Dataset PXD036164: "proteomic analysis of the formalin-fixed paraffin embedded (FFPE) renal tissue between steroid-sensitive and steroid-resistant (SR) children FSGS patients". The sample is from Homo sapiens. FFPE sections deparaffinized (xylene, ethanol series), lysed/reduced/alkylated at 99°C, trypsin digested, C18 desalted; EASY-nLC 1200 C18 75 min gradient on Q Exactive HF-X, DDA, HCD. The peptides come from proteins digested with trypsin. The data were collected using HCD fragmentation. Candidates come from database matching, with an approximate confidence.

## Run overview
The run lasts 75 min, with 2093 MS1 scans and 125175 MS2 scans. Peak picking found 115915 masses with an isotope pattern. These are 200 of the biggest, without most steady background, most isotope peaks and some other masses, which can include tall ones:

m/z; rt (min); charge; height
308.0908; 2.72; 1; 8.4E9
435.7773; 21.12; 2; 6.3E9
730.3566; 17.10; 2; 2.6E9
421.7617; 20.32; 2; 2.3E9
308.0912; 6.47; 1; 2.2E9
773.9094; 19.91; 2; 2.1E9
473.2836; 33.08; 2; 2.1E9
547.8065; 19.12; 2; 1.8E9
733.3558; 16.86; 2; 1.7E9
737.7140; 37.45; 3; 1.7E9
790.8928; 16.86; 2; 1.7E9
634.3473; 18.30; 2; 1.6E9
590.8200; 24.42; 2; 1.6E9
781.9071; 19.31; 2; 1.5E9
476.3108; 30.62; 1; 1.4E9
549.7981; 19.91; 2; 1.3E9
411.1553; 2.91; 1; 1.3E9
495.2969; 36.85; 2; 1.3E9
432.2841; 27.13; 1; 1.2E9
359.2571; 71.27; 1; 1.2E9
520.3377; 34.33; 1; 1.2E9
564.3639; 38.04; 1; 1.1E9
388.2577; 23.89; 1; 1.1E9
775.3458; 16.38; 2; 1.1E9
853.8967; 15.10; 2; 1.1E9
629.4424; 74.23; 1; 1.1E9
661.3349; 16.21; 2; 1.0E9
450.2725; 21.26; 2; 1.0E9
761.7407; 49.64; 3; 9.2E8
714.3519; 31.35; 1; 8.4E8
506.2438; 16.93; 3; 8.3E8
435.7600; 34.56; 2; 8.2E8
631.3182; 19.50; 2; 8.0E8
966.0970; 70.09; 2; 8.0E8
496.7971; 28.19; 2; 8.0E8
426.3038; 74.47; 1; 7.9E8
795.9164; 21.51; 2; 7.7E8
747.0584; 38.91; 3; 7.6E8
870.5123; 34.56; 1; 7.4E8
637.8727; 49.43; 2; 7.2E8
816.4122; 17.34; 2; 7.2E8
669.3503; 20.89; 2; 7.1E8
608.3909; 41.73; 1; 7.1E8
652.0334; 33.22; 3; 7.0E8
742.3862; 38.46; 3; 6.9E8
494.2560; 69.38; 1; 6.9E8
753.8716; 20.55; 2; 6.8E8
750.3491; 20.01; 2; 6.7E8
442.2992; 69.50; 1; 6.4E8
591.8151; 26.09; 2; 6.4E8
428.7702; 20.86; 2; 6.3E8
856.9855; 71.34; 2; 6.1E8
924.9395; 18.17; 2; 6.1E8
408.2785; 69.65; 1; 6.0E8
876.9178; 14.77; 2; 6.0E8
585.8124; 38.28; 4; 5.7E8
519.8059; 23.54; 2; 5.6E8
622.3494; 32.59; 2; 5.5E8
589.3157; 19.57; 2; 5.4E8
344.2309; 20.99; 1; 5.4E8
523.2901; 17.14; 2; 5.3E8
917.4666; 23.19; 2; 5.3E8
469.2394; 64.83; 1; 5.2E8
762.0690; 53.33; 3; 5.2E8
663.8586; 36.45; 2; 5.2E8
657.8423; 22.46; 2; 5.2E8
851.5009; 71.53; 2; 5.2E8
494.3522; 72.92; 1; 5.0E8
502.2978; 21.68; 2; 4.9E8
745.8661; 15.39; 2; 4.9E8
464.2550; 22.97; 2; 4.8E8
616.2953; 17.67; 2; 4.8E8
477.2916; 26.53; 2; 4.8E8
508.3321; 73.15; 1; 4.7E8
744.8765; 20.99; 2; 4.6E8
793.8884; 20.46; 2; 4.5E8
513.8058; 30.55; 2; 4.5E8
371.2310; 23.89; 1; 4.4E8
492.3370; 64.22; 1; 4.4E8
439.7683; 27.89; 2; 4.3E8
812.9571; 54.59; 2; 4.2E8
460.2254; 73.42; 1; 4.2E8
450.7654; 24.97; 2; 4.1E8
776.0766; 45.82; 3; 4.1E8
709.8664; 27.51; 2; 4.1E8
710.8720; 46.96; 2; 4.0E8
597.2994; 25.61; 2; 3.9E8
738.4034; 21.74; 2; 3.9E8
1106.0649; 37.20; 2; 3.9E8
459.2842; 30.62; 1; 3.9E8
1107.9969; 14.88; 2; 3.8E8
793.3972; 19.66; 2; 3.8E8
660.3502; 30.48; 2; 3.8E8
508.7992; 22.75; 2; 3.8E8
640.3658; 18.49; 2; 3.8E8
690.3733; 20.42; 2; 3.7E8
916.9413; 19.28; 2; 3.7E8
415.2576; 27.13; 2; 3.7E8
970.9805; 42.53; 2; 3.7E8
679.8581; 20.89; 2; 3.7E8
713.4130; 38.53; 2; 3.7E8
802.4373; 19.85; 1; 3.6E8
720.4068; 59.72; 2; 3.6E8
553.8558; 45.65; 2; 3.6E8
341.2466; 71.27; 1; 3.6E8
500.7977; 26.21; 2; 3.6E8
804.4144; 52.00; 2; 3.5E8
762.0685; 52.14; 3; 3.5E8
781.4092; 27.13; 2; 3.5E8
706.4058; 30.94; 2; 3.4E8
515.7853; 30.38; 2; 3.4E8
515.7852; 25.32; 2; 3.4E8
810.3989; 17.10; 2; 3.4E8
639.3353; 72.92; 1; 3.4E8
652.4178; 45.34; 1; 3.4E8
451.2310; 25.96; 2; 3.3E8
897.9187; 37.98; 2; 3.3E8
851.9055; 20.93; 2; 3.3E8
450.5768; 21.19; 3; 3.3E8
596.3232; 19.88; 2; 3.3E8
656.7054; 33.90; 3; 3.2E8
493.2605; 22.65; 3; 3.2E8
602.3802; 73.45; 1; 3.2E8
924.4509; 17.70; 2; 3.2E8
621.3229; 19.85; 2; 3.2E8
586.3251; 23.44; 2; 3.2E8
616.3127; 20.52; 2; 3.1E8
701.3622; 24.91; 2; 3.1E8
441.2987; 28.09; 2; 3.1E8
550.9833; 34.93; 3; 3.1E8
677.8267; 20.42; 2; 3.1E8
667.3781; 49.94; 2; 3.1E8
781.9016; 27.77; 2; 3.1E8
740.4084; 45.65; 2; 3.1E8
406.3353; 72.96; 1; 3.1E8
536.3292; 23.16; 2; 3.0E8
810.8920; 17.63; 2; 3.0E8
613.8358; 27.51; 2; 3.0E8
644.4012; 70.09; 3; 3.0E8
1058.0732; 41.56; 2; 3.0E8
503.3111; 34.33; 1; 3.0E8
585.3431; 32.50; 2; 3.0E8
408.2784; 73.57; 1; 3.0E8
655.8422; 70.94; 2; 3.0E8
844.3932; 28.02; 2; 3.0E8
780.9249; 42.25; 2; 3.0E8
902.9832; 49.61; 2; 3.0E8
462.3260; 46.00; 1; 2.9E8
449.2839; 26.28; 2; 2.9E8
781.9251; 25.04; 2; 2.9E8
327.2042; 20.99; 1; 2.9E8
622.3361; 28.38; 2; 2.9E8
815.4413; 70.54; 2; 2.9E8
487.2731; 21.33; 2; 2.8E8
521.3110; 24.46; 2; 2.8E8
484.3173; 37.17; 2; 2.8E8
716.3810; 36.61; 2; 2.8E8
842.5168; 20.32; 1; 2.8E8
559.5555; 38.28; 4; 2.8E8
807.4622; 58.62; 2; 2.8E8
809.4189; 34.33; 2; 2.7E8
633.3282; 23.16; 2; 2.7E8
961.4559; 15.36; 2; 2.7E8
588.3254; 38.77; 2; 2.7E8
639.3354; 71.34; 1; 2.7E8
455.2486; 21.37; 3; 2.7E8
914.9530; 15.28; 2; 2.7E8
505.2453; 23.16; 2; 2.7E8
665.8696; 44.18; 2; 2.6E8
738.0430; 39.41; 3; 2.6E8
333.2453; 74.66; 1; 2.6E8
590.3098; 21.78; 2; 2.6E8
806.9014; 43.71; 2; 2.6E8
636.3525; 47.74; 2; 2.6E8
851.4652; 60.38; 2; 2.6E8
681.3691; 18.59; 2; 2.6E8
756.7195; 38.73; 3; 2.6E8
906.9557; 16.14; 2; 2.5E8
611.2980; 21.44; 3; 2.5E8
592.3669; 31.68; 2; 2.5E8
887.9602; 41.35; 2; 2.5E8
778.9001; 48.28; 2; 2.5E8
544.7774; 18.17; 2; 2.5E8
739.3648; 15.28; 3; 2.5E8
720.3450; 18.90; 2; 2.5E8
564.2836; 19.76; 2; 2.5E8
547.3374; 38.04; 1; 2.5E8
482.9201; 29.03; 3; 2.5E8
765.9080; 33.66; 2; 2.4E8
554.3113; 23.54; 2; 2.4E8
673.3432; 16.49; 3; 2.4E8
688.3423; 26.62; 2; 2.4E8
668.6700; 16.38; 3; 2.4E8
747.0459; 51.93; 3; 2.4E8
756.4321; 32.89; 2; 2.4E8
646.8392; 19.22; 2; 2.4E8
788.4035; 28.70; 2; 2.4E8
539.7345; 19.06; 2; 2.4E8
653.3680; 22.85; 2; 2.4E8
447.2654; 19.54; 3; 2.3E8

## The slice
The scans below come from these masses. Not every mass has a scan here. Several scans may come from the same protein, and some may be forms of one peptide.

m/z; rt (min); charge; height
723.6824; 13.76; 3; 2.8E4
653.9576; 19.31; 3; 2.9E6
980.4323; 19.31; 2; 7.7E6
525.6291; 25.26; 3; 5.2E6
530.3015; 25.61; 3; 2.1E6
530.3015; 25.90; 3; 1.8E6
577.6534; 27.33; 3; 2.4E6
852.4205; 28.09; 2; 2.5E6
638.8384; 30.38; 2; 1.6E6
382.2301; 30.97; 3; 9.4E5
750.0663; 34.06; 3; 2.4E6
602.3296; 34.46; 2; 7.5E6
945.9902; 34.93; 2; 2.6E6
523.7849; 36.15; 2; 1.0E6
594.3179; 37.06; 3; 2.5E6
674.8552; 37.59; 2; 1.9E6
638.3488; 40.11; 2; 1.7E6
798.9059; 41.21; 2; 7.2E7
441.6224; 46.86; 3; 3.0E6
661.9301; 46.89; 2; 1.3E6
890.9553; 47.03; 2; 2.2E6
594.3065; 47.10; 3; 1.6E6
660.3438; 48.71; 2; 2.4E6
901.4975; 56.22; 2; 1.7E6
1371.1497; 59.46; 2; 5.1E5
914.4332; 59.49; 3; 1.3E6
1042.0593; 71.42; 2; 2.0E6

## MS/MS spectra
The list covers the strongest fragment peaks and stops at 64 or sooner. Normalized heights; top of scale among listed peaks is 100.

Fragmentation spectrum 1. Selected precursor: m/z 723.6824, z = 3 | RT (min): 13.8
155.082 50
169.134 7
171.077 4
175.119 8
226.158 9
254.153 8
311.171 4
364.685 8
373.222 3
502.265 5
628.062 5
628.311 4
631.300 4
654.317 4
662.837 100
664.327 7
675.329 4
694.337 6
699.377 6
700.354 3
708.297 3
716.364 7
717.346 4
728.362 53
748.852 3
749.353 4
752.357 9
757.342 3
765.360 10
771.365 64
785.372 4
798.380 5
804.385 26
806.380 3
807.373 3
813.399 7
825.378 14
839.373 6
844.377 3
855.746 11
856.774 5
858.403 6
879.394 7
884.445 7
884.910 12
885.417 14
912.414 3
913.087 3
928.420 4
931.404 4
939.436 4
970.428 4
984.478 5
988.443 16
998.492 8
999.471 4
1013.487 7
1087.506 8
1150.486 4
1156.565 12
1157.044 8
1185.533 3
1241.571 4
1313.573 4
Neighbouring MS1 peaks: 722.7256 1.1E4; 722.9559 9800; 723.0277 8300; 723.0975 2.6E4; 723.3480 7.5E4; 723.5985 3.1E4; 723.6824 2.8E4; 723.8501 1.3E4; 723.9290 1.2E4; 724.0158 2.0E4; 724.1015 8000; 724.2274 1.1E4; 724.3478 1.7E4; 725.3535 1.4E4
Identified fragments: y6 at 728.362, b17-H2O++ at 825.378, y1 at 175.119, y6++ at 364.685, b10 at 1013.487, b7 at 716.364, b8 at 813.399, b9 at 884.445, y7-NH3 at 839.373, y9 at 984.478, y4 at 502.265, b14 at 1313.573, y5 at 631.300, y3 at 373.222, b12 at 1185.533
Ranking:
1) VSQGSK[+14.0157]DPAEGDGAQPEETPR [0.50]
2) VSQGSKD[+14.0157]PAEGDGAQPEETPR [0.15]
Protein: Neutral alpha-glucosidase AB (GANAB, Q14697), if the peptide is right

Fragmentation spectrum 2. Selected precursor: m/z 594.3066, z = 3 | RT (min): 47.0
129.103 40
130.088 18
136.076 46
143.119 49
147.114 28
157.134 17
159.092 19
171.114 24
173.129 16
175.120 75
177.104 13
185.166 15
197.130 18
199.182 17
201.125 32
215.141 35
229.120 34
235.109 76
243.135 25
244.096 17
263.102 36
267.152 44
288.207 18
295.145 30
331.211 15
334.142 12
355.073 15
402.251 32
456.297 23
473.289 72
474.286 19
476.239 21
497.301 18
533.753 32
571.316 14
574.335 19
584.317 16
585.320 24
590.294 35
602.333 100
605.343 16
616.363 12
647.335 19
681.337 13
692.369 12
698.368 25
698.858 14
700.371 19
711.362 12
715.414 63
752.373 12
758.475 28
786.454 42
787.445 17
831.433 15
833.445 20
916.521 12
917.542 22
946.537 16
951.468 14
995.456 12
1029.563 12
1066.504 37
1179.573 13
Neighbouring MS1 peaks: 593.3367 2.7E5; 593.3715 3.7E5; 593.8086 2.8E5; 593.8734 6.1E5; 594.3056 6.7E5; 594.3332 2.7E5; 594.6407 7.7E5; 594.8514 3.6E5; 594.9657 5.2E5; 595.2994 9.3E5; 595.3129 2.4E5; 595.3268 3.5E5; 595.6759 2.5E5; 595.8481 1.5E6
Identified fragments: y5 at 602.333, y1 at 175.120, y4 at 473.289, y6 at 715.414, a2 at 267.152, y7 at 786.454, b10 at 1066.504, y3 at 402.251, b2 at 295.145, y5-H2O at 584.317, y2 at 331.211, b11 at 1179.573, b6 at 681.337, b9 at 995.456, b7 at 752.373
Ranking:
1) FFVADTANEALEAAK[+27.9949]R [0.90]
Protein: Succinate--CoA ligase [GDP-forming] subunit beta, mitochondrial (SUCLG2, Q96I99)

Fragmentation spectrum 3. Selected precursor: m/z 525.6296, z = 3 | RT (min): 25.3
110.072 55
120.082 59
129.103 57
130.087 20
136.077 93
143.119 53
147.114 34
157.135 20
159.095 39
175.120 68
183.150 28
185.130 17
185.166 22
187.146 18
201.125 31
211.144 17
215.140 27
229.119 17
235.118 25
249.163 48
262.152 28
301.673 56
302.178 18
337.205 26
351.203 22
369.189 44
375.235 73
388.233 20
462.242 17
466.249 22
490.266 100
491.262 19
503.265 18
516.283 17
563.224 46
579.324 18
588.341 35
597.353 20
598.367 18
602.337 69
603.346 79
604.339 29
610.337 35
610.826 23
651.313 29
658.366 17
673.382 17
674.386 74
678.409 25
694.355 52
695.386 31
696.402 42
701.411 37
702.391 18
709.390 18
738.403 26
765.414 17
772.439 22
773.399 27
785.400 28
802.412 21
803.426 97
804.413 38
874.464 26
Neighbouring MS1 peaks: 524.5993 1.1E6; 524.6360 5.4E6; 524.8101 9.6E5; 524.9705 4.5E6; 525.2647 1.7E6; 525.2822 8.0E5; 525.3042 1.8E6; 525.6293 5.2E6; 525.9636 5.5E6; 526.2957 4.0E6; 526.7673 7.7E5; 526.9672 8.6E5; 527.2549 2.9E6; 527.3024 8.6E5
Identified fragments: y4 at 490.266, y7 at 803.426, y5 at 603.346, y6 at 674.386, y3 at 375.235, b5 at 602.337, y1 at 175.120, b5++ at 301.673, b6 at 701.411, y2 at 262.152, y13++ at 738.403, y8 at 874.464, b6++ at 351.203, b7 at 772.439, int NK[+14.0157]VM[+15.9949] at 503.265, y5++ at 302.178
Ranking:
1) VNK[+14.0157]VM[+15.9949]VAEALDISR [0.85]
Protein: Succinate--CoA ligase [GDP-forming] subunit beta, mitochondrial (SUCLG2, Q96I99)

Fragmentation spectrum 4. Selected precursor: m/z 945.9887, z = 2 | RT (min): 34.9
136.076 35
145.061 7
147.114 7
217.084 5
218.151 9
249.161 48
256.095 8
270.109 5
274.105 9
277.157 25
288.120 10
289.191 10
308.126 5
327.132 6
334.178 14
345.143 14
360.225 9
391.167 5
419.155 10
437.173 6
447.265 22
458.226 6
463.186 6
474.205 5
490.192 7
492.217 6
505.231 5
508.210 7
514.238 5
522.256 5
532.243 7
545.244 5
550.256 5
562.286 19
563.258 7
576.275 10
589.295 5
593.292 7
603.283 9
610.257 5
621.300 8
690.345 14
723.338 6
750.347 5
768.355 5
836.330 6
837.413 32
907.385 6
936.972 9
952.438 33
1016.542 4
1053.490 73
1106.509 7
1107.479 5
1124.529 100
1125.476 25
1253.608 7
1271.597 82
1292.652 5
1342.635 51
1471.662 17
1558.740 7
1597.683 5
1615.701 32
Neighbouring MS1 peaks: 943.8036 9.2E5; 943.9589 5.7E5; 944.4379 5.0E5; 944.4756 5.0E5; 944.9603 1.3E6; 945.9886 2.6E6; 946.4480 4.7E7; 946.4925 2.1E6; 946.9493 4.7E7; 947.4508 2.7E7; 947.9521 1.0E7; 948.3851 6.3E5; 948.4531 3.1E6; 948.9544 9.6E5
Identified fragments: p-H2O++ at 936.972, y11 at 1292.652, y5 at 589.295, y9 at 1016.542
Ranking:
1) EQIDIFEGIK[+14.0157]DSQAQR [0.20]
2) EQIDIFEGIKD[+14.0157]SQAQR [0.05]
Protein: Succinate--CoA ligase [GDP-forming] subunit beta, mitochondrial (SUCLG2, Q96I99), if the peptide is right

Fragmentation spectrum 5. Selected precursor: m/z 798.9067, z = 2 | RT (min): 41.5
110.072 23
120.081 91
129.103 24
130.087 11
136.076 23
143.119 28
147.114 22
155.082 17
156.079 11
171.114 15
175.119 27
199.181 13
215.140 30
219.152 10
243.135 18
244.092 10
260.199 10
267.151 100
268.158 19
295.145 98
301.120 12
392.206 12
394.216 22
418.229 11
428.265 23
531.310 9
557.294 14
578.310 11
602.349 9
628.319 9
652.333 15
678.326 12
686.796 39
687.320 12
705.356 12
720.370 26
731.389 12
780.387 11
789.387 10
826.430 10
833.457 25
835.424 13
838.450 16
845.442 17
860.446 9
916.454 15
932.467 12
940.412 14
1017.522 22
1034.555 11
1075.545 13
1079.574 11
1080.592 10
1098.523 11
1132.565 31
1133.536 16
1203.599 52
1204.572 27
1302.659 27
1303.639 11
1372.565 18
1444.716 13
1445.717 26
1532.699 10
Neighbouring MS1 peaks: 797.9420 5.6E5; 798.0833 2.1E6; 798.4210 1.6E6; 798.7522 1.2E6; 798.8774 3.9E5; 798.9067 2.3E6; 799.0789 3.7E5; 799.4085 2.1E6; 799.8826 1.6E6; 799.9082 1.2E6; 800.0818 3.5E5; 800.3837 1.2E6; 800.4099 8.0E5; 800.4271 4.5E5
Relative to scan 2, the neutral mass is about 184.10 Da lighter. The peaks in common include that scan's b2. Shifted by that mass: that scan's y2 to 147.114 (y1 here), y5 to 418.229 (y4 here), y6 to 531.310 (y5 here), y7 to 602.349 (y6 here).
Identified fragments: a2 at 267.151, b2 at 295.145, immonium F at 120.081, y12 at 1203.599, y11 at 1132.565, int LE-CO at 215.140, int VA-CO at 143.119, y13 at 1302.659, y1-H2O at 129.103, y1 at 147.114, b3 at 394.216, y10 at 1017.522, int LE at 243.135, y8 at 845.442, int VA at 171.114, y7 at 731.389, y4 at 418.229, y1-NH3 at 130.087, int NE at 244.092, y5 at 531.310, y6 at 602.349
Ranking:
1) FFVADTANEALEAAK [0.99]
Protein: Succinate--CoA ligase [GDP-forming] subunit beta, mitochondrial (SUCLG2, Q96I99)

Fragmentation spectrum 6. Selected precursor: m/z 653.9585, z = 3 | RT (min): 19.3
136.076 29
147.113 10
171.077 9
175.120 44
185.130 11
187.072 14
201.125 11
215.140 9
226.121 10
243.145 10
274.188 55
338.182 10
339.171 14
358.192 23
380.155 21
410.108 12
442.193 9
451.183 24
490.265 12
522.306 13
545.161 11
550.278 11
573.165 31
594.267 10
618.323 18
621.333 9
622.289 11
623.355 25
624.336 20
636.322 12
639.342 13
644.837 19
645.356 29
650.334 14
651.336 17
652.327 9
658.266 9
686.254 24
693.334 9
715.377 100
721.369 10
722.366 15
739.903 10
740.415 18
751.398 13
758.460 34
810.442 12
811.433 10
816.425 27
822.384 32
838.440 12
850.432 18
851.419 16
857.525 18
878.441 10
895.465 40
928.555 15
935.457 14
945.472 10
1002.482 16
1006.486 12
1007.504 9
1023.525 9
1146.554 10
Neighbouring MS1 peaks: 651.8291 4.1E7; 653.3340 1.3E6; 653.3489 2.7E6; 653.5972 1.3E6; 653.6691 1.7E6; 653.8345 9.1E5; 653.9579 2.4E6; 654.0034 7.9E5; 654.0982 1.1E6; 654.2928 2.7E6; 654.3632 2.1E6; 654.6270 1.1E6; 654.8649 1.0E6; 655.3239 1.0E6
Identified fragments: y6 at 715.377, y2 at 274.188, y1 at 175.120, immonium Y at 136.076, y7 at 816.425, b5 at 686.254, y6++ at 358.192, y5 at 618.323, y9 at 1002.482, b3 at 410.108, y4 at 490.265, y11 at 1146.554, y8 at 945.472, int PQTD at 442.193, a5 at 658.266
Ranking:
1) M[+15.9949]M[+15.9949]DYLQGSGETPQTDVR [0.99]
Protein: Neutral alpha-glucosidase AB (GANAB, Q14697)

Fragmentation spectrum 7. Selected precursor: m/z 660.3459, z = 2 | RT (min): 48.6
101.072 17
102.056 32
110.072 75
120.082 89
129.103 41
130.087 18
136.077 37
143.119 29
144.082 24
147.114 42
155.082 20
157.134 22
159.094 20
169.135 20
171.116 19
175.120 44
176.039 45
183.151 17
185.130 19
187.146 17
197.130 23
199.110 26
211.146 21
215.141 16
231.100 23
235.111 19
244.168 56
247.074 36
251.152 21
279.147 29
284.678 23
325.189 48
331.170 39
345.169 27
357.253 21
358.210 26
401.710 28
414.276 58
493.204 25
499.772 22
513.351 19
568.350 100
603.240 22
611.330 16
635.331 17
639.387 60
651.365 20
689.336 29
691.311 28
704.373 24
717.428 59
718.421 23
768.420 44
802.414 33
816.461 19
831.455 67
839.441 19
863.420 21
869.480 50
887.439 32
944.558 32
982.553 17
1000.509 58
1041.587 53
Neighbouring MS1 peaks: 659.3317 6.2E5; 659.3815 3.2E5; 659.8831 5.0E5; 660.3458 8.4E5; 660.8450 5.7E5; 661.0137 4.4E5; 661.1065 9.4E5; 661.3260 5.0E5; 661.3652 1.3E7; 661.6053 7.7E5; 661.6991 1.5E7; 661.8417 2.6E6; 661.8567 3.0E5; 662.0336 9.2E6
Identified fragments: immonium F at 120.082, y7 at 717.428, y4 at 414.276, b1 at 176.039, y1 at 147.114, y1-H2O at 129.103, b2 at 247.074, y9 at 944.558, immonium E at 102.056, b5 at 603.240, y3 at 357.253, y1-NH3 at 130.087
Ranking:
1) [+27.9949]-M[+15.9949]AENLGFVGPLK [0.90]
Protein: Succinate--CoA ligase [GDP-forming] subunit beta, mitochondrial (SUCLG2, Q96I99)

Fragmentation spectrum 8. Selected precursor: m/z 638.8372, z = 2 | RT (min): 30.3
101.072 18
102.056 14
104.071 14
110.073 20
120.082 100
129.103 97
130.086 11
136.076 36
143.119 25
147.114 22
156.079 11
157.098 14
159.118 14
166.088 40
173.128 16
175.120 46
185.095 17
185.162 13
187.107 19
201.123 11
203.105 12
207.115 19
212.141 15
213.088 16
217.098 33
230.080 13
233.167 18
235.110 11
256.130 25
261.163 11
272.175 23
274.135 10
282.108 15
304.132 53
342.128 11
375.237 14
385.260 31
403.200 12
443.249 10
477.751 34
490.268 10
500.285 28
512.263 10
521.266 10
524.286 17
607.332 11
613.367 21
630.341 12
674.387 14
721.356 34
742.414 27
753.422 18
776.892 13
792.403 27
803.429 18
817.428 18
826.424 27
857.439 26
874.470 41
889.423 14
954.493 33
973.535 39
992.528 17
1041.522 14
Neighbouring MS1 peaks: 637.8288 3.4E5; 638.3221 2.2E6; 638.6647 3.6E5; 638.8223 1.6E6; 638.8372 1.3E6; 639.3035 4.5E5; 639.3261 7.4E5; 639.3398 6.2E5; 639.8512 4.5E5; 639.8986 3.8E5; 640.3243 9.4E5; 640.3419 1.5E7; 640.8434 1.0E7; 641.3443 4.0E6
Against scan 3, this peptide measures about 298.21 Da lighter. Recurring here: scan 3's y1, y3, y4, y6, y7 and y8. Moved by the same mass: that scan's b5 to 304.132 (b2 here), b6 to 403.200 (b3 here).
Identified fragments: a1 at 129.103, b2 at 304.132, y1 at 175.120, y8 at 874.470, y9 at 973.535, y8-NH3 at 857.439, y7 at 803.429, y6 at 674.387, b1 at 157.098, y3 at 375.237, immonium E at 102.056, b3 at 403.200, y4 at 490.268
Ranking:
1) [+57.0215]-VM[+15.9949]VAEALDISR [0.90]
Protein: Succinate--CoA ligase [GDP-forming] subunit beta, mitochondrial (SUCLG2, Q96I99)

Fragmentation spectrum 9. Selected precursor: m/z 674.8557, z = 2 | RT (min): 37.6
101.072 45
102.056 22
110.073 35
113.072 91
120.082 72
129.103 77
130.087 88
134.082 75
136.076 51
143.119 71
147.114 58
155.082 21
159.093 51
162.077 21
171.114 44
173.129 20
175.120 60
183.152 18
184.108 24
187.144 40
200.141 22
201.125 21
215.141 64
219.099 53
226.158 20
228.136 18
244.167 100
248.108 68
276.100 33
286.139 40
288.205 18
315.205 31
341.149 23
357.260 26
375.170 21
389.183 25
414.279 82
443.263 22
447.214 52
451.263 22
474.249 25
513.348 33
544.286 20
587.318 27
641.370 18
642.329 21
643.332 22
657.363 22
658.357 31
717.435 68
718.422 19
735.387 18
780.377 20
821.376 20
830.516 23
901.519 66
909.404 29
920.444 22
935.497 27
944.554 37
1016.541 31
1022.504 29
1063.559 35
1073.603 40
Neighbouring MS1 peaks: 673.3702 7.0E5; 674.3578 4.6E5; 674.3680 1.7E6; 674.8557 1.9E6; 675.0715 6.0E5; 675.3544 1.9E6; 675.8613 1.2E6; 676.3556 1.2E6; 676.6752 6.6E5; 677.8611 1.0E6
Compared with scan 7, this peptide measures about 29.02 Da heavier. The peaks in common include that scan's y1, y4, y7 and y9. Moved by the same mass: scan 7's b2 to 276.100.
Identified fragments: y1-NH3 at 130.087, y4 at 414.279, y1-H2O at 129.103, immonium F at 120.082, y7 at 717.435, a2 at 248.108, y1 at 147.114, y10 at 1073.603, y9 at 944.554, y5 at 513.348, b2 at 276.100, y8 at 830.516, b3-CH4SO at 341.149, immonium E at 102.056
Ranking:
1) [+57.0215]-M[+15.9949]AENLGFVGPLK [0.65]
Protein: Succinate--CoA ligase [GDP-forming] subunit beta, mitochondrial (SUCLG2, Q96I99), if the peptide is right

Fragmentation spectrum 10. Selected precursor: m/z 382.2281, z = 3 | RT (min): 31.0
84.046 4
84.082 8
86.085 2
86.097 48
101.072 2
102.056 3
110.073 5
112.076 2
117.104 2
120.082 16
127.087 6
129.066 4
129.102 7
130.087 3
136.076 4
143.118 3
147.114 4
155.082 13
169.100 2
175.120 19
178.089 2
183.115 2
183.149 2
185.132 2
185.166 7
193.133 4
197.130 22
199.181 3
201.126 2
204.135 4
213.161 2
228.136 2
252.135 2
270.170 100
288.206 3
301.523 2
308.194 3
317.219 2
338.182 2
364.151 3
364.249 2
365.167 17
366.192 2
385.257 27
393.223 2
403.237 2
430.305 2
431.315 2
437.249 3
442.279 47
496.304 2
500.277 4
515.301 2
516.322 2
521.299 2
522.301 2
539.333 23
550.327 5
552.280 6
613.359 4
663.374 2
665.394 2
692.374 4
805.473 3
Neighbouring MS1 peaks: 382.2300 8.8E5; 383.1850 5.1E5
Identified fragments: immonium L/I at 86.097, y3 at 385.257, y1 at 175.120, b5-H2O at 500.277, immonium E-H2O at 84.046, y3++ at 193.133, b6-H2O at 613.359, y2 at 288.206, immonium E at 102.056
Ranking:
1) TTTTLIEPIR [0.85]
Protein: E3 ubiquitin-protein ligase BRE1B (RNF40, O75150)

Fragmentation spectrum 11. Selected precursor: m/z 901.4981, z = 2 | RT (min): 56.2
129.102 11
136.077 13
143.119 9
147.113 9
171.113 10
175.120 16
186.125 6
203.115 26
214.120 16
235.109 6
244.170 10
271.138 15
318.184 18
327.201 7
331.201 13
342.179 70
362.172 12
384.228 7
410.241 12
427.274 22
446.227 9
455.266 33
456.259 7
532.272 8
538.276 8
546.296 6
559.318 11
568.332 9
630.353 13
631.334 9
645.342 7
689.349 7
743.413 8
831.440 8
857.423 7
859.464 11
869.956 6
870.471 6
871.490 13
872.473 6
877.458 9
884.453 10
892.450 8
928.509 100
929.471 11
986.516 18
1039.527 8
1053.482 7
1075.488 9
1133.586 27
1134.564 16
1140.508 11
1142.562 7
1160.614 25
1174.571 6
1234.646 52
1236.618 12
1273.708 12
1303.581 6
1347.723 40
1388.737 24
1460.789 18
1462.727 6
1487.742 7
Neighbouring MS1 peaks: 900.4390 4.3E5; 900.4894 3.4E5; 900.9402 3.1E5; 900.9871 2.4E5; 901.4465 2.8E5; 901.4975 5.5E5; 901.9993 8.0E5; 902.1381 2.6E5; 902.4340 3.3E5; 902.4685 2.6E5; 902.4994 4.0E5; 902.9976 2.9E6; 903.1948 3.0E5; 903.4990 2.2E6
Identified fragments: b4 at 342.179, y11 at 1234.646, y12 at 1347.723, b5 at 455.266, y10 at 1133.586, y9 at 986.516, y13 at 1460.789, y8 at 871.490, y6 at 630.353, y3 at 331.201, y5 at 559.318, y1-H2O at 129.102, y2 at 244.170, y4 at 446.227, y1 at 147.113, int GGK[+27.9949]I at 384.228
Ranking:
1) AGGK[+27.9949]ILTFDQLALDSPK [0.90]
Protein: Large ribosomal subunit protein eL18 (RPL18, Q07020)

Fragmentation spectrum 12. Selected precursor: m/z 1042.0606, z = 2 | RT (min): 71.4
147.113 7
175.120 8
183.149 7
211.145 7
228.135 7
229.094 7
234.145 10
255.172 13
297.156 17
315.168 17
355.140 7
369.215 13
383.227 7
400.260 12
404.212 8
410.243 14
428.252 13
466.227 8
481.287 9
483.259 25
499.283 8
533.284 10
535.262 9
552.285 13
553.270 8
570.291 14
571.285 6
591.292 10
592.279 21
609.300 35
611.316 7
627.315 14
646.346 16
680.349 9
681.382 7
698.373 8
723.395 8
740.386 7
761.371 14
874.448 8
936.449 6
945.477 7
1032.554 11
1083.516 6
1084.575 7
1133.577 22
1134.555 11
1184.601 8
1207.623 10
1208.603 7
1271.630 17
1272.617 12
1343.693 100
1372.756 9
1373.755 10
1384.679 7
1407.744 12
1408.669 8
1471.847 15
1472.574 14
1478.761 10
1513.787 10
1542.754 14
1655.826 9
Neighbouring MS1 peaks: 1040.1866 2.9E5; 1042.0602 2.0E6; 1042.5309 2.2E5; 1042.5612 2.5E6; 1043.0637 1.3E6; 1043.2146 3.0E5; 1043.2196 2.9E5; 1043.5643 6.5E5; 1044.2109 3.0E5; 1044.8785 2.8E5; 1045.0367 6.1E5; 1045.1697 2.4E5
Identified fragments: y13 at 1343.693, b6-H2O at 609.300, b4 at 483.259, y11 at 1133.577, y6 at 646.346, y7 at 761.371, b5 at 570.291, b6 at 627.315, b2 at 255.172, b3 at 369.215, b5-H2O at 552.285, y15 at 1513.787, b5-NH3 at 553.270, y8 at 874.448, b4-NH3 at 466.227, y4 at 404.212, int LN at 228.135, int NN at 229.094, y9 at 945.477, y1 at 147.113, b7 at 740.386, int LP at 211.145, int LP-CO at 183.149
Ranking:
1) [+27.9949]-ILNNSGLPITSAIDLEDAAK [0.85]
Protein: Succinate--CoA ligase [GDP-forming] subunit beta, mitochondrial (SUCLG2, Q96I99)

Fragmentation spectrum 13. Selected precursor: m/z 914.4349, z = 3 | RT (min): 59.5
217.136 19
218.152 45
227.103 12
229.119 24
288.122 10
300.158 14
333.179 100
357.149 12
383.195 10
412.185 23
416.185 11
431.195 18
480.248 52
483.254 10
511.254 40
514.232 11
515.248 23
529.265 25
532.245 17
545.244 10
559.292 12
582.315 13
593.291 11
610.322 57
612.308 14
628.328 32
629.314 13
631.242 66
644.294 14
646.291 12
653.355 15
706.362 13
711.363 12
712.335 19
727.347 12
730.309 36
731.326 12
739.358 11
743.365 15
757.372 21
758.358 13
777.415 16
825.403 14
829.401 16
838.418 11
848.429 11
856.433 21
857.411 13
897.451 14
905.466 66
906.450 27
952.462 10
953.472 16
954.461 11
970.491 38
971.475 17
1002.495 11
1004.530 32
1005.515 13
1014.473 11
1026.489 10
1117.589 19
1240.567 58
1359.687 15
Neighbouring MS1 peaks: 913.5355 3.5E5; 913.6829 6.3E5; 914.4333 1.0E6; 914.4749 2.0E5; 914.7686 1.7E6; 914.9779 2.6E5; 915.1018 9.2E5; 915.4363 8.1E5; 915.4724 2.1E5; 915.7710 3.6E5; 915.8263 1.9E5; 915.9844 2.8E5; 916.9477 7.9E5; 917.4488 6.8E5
Identified fragments: y3 at 333.179, y5 at 631.242, y11 at 1240.567, b6-H2O at 610.322, y4 at 480.248, y2 at 218.152, b5-H2O at 511.254, b9 at 970.491, y6 at 730.309, b6 at 628.328, b5 at 529.265, b2 at 229.119, int PEGQ at 412.185, b7 at 757.372, int PFGE at 431.195, int PFGET at 532.245, b9-NH3 at 953.472, b3 at 300.158, y6-NH3++ at 357.149, int PE at 227.103, b7-H2O at 739.358, y9 at 1014.473, b4-H2O at 383.195, int DAT at 288.122
Ranking:
1) IDATQVEVNPFGETPEGQVVC[+47.9847]FDAK [0.90]
Protein: Succinate--CoA ligase [GDP-forming] subunit beta, mitochondrial (SUCLG2, Q96I99)

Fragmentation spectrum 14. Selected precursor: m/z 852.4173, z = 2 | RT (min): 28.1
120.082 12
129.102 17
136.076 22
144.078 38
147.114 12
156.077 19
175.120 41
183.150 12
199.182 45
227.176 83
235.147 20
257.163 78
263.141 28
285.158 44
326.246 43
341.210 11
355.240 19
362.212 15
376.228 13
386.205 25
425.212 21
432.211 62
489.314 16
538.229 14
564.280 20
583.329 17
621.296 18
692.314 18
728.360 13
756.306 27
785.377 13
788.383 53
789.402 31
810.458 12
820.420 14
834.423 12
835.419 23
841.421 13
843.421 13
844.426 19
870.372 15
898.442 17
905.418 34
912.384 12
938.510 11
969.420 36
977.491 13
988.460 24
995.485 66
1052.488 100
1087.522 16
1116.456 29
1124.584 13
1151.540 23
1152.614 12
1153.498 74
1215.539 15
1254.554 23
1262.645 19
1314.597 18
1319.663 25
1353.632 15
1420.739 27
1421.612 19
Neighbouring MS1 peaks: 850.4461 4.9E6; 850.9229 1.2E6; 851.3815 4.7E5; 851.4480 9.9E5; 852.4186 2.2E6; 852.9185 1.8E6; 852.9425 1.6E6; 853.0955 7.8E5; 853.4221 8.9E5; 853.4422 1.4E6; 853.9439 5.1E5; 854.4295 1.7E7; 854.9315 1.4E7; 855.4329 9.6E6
Identified fragments: b2 at 227.176, a2 at 199.182, int GGVA at 285.158, b3 at 326.246, y1 at 175.120, y9 at 969.420, y10 at 1116.456, y6 at 756.306, immonium Y at 136.076, y12-CH4SO at 1314.597, b4 at 489.314, int VYV at 362.212, p-CH4SO++ at 820.420, p-H2O++ at 843.421, int IVY at 376.228
Ranking:
1) LIVYVM[+15.9949]GGVAM[+31.9898]SEMR [0.65]
2) LIVYVM[+15.9949]GGVAMSEM[+31.9898]R [0.25]
Protein: Syntaxin-binding protein 2 (STXBP2, Q15833)

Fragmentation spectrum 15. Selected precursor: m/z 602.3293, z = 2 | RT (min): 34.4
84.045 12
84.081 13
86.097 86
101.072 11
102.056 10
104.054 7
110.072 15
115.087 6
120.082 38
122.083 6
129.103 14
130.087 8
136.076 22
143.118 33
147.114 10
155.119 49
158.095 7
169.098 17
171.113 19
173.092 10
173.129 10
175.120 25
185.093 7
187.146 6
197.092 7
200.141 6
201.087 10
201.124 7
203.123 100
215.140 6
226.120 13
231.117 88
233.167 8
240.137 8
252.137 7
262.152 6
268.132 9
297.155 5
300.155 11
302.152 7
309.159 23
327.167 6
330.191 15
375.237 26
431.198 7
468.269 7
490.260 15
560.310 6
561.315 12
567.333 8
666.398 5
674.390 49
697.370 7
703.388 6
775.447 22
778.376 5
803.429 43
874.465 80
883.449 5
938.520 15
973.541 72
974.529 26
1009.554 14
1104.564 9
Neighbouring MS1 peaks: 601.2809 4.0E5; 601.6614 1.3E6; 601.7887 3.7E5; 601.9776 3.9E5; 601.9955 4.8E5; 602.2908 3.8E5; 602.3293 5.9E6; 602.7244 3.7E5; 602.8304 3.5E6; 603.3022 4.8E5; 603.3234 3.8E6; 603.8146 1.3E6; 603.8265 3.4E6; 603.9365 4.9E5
Relative to scan 8, this peptide measures about 73.02 Da lighter. The peaks in common include that scan's y1, y3, y4, y6, y7, y8 and y9. Moved by the same mass: that scan's b2 to 231.117, b3 to 330.191.
Identified fragments: a2 at 203.123, b2 at 231.117, immonium L/I at 86.097, y8 at 874.465, y9 at 973.541, y6 at 674.390, y7 at 803.429, int VA-CO at 143.118, y3 at 375.237, y1 at 175.120, int VA at 171.113, b3 at 330.191, y4 at 490.260, immonium E-H2O at 84.045, int VAE at 300.155, int IS-CO at 173.129, int AE-CO at 173.092, immonium E at 102.056, int AE at 201.087, y10 at 1104.564, int MVA at 302.152, int MVAE at 431.198, int IS at 201.124, y1-NH3 at 158.095, immonium M at 104.054, y2 at 262.152
Ranking:
1) VMVAEALDISR [0.99]
Protein: Succinate--CoA ligase [GDP-forming] subunit beta, mitochondrial (SUCLG2, Q96I99)

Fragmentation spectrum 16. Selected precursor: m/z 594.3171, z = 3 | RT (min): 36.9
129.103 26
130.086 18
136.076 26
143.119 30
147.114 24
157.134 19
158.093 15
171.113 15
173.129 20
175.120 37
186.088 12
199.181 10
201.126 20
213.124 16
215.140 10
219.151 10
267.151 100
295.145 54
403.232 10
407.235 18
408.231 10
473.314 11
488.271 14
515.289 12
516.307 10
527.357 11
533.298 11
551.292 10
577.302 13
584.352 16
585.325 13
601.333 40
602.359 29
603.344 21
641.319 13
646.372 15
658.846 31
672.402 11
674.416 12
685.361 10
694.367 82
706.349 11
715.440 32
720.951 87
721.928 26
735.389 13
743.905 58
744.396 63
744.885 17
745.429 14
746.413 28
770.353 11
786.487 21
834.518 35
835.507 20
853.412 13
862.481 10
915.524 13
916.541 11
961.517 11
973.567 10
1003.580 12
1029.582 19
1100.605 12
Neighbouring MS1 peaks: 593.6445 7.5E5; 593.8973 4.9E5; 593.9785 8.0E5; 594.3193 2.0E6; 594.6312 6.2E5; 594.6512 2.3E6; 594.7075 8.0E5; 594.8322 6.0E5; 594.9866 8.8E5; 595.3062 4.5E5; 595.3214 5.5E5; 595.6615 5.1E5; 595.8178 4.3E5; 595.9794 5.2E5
Compared with scan 5, the neutral mass is about 184.13 Da heavier. Recurring here: scan 5's b2. Shifted by that mass: that scan's y4 to 602.359 (y5 here), y5 to 715.440 (y6 here), y6 to 786.487 (y7 here), y7 to 915.524 (y8 here), y8 to 1029.582 (y9 here).
Identified fragments: a2 at 267.151, y13++ at 694.367, y14++ at 743.905, b2 at 295.145, y11++ at 601.333, y1 at 175.120, y6 at 715.440, y12++ at 658.846, int VA-CO at 143.119, y5 at 602.359, y7 at 786.487, y9 at 1029.582, y5-H2O at 584.352, y1-NH3 at 158.093, int VA at 171.113, y5-NH3 at 585.325, y8 at 915.524, y14-NH3++ at 735.389, y10 at 1100.605, int AN at 186.088, y9++ at 515.289, y4 at 473.314, y13-H2O++ at 685.361
Ranking:
1) FFVADTANEALEAAK[+28.0313]R [0.85]
Protein: Succinate--CoA ligase [GDP-forming] subunit beta, mitochondrial (SUCLG2, Q96I99)

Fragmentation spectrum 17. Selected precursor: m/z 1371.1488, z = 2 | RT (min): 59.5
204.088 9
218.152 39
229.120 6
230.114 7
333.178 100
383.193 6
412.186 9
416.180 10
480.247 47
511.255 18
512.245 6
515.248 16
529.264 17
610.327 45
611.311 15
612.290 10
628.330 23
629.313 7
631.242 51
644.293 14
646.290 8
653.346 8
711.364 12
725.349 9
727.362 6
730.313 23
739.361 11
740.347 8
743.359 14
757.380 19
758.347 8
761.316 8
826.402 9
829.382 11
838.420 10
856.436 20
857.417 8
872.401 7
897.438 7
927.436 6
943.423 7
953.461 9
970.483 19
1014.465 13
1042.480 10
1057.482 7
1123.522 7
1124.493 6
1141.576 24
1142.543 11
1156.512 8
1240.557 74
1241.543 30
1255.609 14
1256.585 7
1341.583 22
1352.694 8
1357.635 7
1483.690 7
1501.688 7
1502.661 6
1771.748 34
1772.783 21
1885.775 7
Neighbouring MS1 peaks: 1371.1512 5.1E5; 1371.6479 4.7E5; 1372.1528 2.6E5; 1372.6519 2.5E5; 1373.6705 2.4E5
Same neutral mass as scan 13, at another charge and at about the same time. Recurring here: scan 13's b9, y2, y3, y4, y5, y6, y9 and y11.
Identified fragments: y3 at 333.178, y11 at 1240.557, y5 at 631.242, y4 at 480.247, b6-H2O at 610.327, y2 at 218.152, y6 at 730.313, b6 at 628.330, y12 at 1341.583, b8 at 856.436, b9 at 970.483, b7 at 757.380, b5-H2O at 511.255, b5 at 529.264, b6-NH3 at 611.311, y9 at 1014.465, b7-H2O at 739.361, y7 at 829.382, b8-H2O at 838.420, int DATQ at 416.180, int PEGQ at 412.186, b9-NH3 at 953.461, b7-NH3 at 740.347, y17++ at 943.423, b14-H2O at 1483.690, int TQ at 230.114, y19++ at 1057.482, b2 at 229.120, b4-H2O at 383.193, b5-NH3 at 512.245
Ranking:
1) IDATQVEVNPFGETPEGQVVC[+47.9847]FDAK [0.90]
Protein: Succinate--CoA ligase [GDP-forming] subunit beta, mitochondrial (SUCLG2, Q96I99)

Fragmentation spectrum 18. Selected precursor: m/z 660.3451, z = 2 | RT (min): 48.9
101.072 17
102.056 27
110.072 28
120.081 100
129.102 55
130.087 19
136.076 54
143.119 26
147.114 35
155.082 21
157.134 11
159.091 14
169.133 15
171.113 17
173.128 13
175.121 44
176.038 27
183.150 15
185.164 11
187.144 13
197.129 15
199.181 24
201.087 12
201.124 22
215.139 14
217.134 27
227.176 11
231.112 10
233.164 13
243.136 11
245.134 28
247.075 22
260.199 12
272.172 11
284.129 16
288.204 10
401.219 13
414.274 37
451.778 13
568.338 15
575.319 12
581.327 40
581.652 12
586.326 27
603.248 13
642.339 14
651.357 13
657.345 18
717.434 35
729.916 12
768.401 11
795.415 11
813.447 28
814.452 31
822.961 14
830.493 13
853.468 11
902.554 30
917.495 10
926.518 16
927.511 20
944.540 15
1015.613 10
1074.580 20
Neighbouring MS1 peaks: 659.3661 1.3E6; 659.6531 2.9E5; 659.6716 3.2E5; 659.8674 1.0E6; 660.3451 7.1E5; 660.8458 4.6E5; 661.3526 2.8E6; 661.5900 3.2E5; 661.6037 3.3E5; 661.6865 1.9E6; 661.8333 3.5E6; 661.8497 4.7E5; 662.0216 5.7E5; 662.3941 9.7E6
The same precursor as scan 7 and at about the same time. Shared peaks include scan 7's b1, b2, b5, y1, y4 and y7.
Identified fragments: immonium F at 120.081, y1-H2O at 129.102, y4 at 414.274, y7 at 717.434, y1 at 147.114, immonium E at 102.056, b1 at 176.038, b2 at 247.075, y1-NH3 at 130.087, int FVGP at 401.219, b5 at 603.248, y2 at 260.199
Ranking:
1) [+27.9949]-M[+15.9949]AENLGFVGPLK [0.90]
Protein: Succinate--CoA ligase [GDP-forming] subunit beta, mitochondrial (SUCLG2, Q96I99)

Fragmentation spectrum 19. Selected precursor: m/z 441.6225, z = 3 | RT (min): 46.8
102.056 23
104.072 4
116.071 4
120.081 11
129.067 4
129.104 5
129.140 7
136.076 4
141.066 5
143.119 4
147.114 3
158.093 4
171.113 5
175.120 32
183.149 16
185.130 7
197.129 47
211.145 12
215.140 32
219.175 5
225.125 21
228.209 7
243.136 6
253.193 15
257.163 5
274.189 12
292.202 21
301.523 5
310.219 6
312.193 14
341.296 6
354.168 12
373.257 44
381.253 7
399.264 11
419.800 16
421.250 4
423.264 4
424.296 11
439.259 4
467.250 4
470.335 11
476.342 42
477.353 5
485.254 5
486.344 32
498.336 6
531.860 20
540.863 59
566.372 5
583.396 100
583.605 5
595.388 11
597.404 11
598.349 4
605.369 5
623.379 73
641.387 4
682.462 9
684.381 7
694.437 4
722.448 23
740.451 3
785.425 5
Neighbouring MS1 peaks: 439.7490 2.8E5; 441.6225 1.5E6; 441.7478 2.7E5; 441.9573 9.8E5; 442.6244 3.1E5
Identified fragments: y5 at 583.396, b5-H2O at 623.379, y9++ at 540.863, int VP at 197.129, y3 at 373.257, y8++ at 476.342, a2 at 215.140, y4 at 486.344, y1 at 175.120, a1 at 102.056, b6-H2O at 722.448, b2-H2O at 225.125, y5++ at 292.202, y9-H2O++ at 531.860, y7++ at 419.800, int PL-CO at 183.149, b5-H2O++ at 312.193, int PL at 211.145, b3-H2O at 354.168, y2 at 274.189, y10++ at 597.404, int ELK[+28.0313] at 399.264, y6 at 682.462, int ELK[+28.0313]-H2O at 381.253, b2 at 243.136, y2-NH3 at 257.163, y5-NH3 at 566.372, b5 at 641.387, b4-H2O at 467.250, y1-NH3 at 158.093, b6 at 740.451
Ranking:
1) ELELK[+28.0313]VPLVVR [0.90]
Protein: Succinate--CoA ligase [GDP-forming] subunit beta, mitochondrial (SUCLG2, Q96I99)

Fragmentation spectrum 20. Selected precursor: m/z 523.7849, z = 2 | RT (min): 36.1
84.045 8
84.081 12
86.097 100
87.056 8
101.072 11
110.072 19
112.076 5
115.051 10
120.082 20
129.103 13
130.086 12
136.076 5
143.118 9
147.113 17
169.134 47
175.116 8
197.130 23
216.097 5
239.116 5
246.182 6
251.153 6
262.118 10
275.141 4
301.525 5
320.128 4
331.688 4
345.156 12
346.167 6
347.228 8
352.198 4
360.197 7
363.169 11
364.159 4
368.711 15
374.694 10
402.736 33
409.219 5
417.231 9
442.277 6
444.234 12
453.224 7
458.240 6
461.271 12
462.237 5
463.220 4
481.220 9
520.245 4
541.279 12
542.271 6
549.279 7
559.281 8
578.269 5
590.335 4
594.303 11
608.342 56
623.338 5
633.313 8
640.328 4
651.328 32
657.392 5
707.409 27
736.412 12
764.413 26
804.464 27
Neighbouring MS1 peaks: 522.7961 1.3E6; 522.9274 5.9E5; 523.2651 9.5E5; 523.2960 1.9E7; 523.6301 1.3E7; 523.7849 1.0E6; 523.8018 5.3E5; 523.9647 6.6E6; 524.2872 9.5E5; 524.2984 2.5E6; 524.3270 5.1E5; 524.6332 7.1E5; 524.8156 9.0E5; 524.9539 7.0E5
Identified fragments: -
Ranking: no reliable match
Part of the spectrum fits: GGQTHLGLPVFNTVK, charge 3, m/z 523.30; its peaks: b2 at 115.051, y1 at 147.113, y2 at 246.182, y3 at 347.228, y4 at 461.271, b6 at 594.303, y5 at 608.342, y6 at 707.409, y7 at 804.464

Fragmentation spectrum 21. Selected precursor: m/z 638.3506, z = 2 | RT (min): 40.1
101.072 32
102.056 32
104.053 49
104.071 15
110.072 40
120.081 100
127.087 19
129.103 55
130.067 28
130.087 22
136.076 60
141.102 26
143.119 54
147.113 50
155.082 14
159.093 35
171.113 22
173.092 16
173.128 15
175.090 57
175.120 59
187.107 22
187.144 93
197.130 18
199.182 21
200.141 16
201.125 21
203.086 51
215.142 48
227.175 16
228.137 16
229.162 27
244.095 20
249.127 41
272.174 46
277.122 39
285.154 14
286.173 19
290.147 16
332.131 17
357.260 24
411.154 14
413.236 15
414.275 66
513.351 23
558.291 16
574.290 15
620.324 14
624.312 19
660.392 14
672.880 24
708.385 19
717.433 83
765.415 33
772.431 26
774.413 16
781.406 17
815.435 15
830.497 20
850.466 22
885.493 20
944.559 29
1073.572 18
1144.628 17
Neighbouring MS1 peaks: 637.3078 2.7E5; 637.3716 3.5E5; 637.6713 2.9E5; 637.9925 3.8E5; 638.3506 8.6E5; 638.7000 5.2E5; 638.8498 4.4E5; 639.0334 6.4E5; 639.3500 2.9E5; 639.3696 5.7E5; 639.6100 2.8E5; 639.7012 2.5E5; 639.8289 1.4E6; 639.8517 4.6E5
Relative to scan 18, the neutral mass is about 43.99 Da lighter. The peaks in common include that scan's y1, y4 and y7. Shifted by that mass: that scan's b2 to 203.086.
Identified fragments: immonium F at 120.081, y7 at 717.433, y4 at 414.275, a2 at 175.090, y1-H2O at 129.103, b2 at 203.086, y1 at 147.113, immonium M at 104.053, immonium E at 102.056, y9 at 944.559, y1-NH3 at 130.087, y11 at 1144.628, b3 at 332.131, int NLG at 285.154
Ranking:
1) MAENLGFVGPLK [0.99]
Protein: Succinate--CoA ligase [GDP-forming] subunit beta, mitochondrial (SUCLG2, Q96I99)

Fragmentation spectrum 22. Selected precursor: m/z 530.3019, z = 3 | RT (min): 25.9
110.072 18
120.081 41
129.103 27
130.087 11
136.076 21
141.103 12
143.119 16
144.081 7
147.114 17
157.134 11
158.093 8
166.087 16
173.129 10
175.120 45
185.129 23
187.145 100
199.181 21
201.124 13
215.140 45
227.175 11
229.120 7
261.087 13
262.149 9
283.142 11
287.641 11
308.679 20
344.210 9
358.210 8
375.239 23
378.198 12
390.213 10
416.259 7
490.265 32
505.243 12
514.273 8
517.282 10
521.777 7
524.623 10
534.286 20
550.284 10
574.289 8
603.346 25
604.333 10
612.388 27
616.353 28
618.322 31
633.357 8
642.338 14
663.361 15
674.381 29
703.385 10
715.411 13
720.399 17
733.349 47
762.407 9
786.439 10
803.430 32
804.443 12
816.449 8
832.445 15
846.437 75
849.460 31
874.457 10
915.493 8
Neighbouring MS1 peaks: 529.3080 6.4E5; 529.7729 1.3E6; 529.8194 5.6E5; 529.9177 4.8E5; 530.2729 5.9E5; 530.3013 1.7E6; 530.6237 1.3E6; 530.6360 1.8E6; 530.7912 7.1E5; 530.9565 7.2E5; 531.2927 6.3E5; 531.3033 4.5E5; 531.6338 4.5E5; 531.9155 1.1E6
Against scan 3, the neutral mass is about 14.02 Da heavier. Shared peaks include scan 3's y1, y2, y3, y4, y5, y6, y7 and y8. Shifted by that mass, divided by the ion's charge: scan 3's b5 to 616.353, b5++ to 308.679, b6 to 715.411, b6++ to 358.210, b7 to 786.439.
Identified fragments: y1 at 175.120, y4 at 490.265, y7 at 803.430, y6 at 674.381, b5 at 616.353, y5 at 603.346, y3 at 375.239, b5++ at 308.679, b6 at 715.411, y8 at 874.457, p-NH3+++ at 524.623, int NK[+28.0313]VM[+15.9949] at 517.282, b7 at 786.439, y2 at 262.149, b6++ at 358.210, b8 at 915.493, y1-NH3 at 158.093
Ranking:
1) VNK[+28.0313]VM[+15.9949]VAEALDISR [0.85]
Protein: Succinate--CoA ligase [GDP-forming] subunit beta, mitochondrial (SUCLG2, Q96I99)

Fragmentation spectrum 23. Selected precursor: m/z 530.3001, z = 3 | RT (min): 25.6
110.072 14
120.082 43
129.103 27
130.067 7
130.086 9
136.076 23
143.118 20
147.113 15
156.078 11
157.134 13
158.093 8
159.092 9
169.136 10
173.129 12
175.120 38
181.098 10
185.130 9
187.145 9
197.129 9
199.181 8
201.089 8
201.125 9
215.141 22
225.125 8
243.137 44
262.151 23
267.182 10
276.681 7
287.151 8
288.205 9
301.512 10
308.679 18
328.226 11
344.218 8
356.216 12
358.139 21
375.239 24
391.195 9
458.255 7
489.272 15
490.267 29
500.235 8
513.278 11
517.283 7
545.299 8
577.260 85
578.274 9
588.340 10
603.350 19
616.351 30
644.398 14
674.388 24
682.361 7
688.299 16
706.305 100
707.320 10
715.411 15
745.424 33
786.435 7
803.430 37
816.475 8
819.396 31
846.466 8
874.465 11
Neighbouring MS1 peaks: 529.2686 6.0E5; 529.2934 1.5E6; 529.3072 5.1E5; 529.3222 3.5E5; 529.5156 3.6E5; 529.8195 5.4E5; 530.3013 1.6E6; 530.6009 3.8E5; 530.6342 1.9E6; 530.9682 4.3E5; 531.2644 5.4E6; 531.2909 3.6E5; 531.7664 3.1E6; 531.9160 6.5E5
Same precursor as scan 22 and at about the same time. Shared peaks include scan 22's y1, y2, y3, y4, y5, y6, y7 and y8.
Identified fragments: y1 at 175.120, y7 at 803.430, b5 at 616.351, y4 at 490.267, y3 at 375.239, y6 at 674.388, y2 at 262.151, y5 at 603.350, b5++ at 308.679, b6 at 715.411, y8 at 874.465, y1-NH3 at 158.093, int NK[+28.0313]VM[+15.9949] at 517.283, b8++ at 458.255
Ranking:
1) VNK[+28.0313]VM[+15.9949]VAEALDISR [0.75]
Protein: Succinate--CoA ligase [GDP-forming] subunit beta, mitochondrial (SUCLG2, Q96I99), if the peptide is right

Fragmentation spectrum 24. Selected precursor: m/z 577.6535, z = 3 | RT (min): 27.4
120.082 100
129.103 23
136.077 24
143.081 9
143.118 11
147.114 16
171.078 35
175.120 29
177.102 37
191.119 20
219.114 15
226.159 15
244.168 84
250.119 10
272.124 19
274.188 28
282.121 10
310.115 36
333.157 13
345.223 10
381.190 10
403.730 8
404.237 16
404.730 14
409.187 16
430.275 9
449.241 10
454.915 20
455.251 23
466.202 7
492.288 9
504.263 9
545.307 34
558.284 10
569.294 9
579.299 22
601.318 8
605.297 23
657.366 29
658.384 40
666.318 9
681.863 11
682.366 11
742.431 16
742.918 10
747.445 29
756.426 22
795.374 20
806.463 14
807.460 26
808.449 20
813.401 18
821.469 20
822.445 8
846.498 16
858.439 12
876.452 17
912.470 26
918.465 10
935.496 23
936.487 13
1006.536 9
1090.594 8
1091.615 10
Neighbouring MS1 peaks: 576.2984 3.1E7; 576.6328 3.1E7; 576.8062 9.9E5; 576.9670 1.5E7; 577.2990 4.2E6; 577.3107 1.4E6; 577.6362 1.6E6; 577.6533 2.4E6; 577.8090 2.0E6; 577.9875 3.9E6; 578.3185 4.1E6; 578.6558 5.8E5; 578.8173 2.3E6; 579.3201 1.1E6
Identified fragments: b6 at 657.366, y1 at 175.120, y2 at 274.188, y5 at 605.297, b7 at 756.426, y8 at 876.452, y8-H2O at 858.439, b5 at 558.284
Ranking:
1) ENK[+14.0157]TAVVVGTITDDVR [0.30]
2) E[+14.0157]NKTAVVVGTITDDVR [0.10]
Protein: Large ribosomal subunit protein eL18 (RPL18, Q07020), if the peptide is right

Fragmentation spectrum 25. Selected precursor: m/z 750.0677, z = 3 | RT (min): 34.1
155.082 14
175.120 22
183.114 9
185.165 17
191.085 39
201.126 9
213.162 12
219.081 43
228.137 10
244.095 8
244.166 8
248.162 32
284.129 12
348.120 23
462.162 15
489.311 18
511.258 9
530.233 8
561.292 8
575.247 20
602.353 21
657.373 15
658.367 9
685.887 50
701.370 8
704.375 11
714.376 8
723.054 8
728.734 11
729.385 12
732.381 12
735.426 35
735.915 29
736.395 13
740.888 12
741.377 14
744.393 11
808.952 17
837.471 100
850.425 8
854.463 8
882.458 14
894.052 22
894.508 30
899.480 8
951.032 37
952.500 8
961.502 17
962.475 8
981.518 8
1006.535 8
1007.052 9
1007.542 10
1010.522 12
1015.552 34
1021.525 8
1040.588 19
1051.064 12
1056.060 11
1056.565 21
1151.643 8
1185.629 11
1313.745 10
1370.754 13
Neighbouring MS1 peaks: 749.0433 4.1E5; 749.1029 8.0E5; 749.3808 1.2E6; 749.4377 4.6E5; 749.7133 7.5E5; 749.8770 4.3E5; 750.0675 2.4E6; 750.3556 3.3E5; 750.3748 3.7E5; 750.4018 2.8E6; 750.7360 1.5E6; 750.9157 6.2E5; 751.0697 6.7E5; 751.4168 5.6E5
Identified fragments: y16++ at 837.471, y13++ at 685.887, b2 at 219.081, a2 at 191.085, y18++ at 951.032, y14++ at 735.426, y19++ at 1015.552, y2 at 248.162, b3 at 348.120, b5 at 575.247, y4 at 489.311, y9 at 961.502, y15++ at 808.952, y12++ at 657.373, b4 at 462.162, b2-CH4SO at 155.082, y13 at 1370.754, y7-NH3 at 729.385, y20++ at 1051.064, p-NH3+++ at 744.393, y12 at 1313.745, y19-NH3++ at 1007.052, y19-H2O++ at 1006.535, int EN at 244.095
Ranking:
1) M[+15.9949]AENLGFVGPLK[+14.0157]SQAADQITK [0.85]
Protein: Succinate--CoA ligase [GDP-forming] subunit beta, mitochondrial (SUCLG2, Q96I99)

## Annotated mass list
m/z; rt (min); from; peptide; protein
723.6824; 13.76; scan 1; VSQGSK[+14.0157]DPAEGDGAQPEETPR (only a guess); GANAB, if the peptide is right
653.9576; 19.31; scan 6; M[+15.9949]M[+15.9949]DYLQGSGETPQTDVR; GANAB
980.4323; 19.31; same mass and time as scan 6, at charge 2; M[+15.9949]M[+15.9949]DYLQGSGETPQTDVR; GANAB
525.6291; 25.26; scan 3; VNK[+14.0157]VM[+15.9949]VAEALDISR; SUCLG2
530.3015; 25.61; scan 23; VNK[+28.0313]VM[+15.9949]VAEALDISR (uncertain); SUCLG2, if the peptide is right
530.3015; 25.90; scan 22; VNK[+28.0313]VM[+15.9949]VAEALDISR; SUCLG2
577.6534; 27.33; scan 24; ENK[+14.0157]TAVVVGTITDDVR (only a guess); RPL18, if the peptide is right
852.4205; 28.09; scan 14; LIVYVM[+15.9949]GGVAM[+31.9898]SEMR (site uncertain); STXBP2
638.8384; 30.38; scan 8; [+57.0215]-VM[+15.9949]VAEALDISR; SUCLG2
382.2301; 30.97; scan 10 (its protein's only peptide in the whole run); TTTTLIEPIR; RNF40 (rests on one peptide)
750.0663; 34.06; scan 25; M[+15.9949]AENLGFVGPLK[+14.0157]SQAADQITK; SUCLG2
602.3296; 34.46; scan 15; VMVAEALDISR; SUCLG2
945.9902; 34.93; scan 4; EQIDIFEGIK[+14.0157]DSQAQR (only a guess); SUCLG2, if the peptide is right
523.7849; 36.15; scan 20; unassigned; -
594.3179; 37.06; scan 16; FFVADTANEALEAAK[+28.0313]R; SUCLG2
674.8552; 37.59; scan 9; [+57.0215]-M[+15.9949]AENLGFVGPLK (uncertain); SUCLG2, if the peptide is right
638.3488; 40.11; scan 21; MAENLGFVGPLK; SUCLG2
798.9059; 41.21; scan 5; FFVADTANEALEAAK; SUCLG2
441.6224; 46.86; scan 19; ELELK[+28.0313]VPLVVR; SUCLG2
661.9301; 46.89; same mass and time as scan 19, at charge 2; ELELK[+28.0313]VPLVVR; SUCLG2
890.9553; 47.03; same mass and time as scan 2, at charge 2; FFVADTANEALEAAK[+27.9949]R; SUCLG2
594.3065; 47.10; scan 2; FFVADTANEALEAAK[+27.9949]R; SUCLG2
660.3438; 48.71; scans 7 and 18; [+27.9949]-M[+15.9949]AENLGFVGPLK; SUCLG2
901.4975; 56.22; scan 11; AGGK[+27.9949]ILTFDQLALDSPK; RPL18
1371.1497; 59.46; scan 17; IDATQVEVNPFGETPEGQVVC[+47.9847]FDAK; SUCLG2
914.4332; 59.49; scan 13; IDATQVEVNPFGETPEGQVVC[+47.9847]FDAK; SUCLG2
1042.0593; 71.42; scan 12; [+27.9949]-ILNNSGLPITSAIDLEDAAK; SUCLG2

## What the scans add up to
- Scans 2, 3, 5, 7, 8, 12, 13, 15, 16, 17, 18, 19, 21, 22 and 25: 9 peptides of Succinate--CoA ligase [GDP-forming] subunit beta, mitochondrial (SUCLG2, Q96I99). These scans cover residues 59-74, 137-150, 207-227, 235-259, 382-392 and 404-423 of its 432 residues. Scans 4, 9 and 23 may belong here too.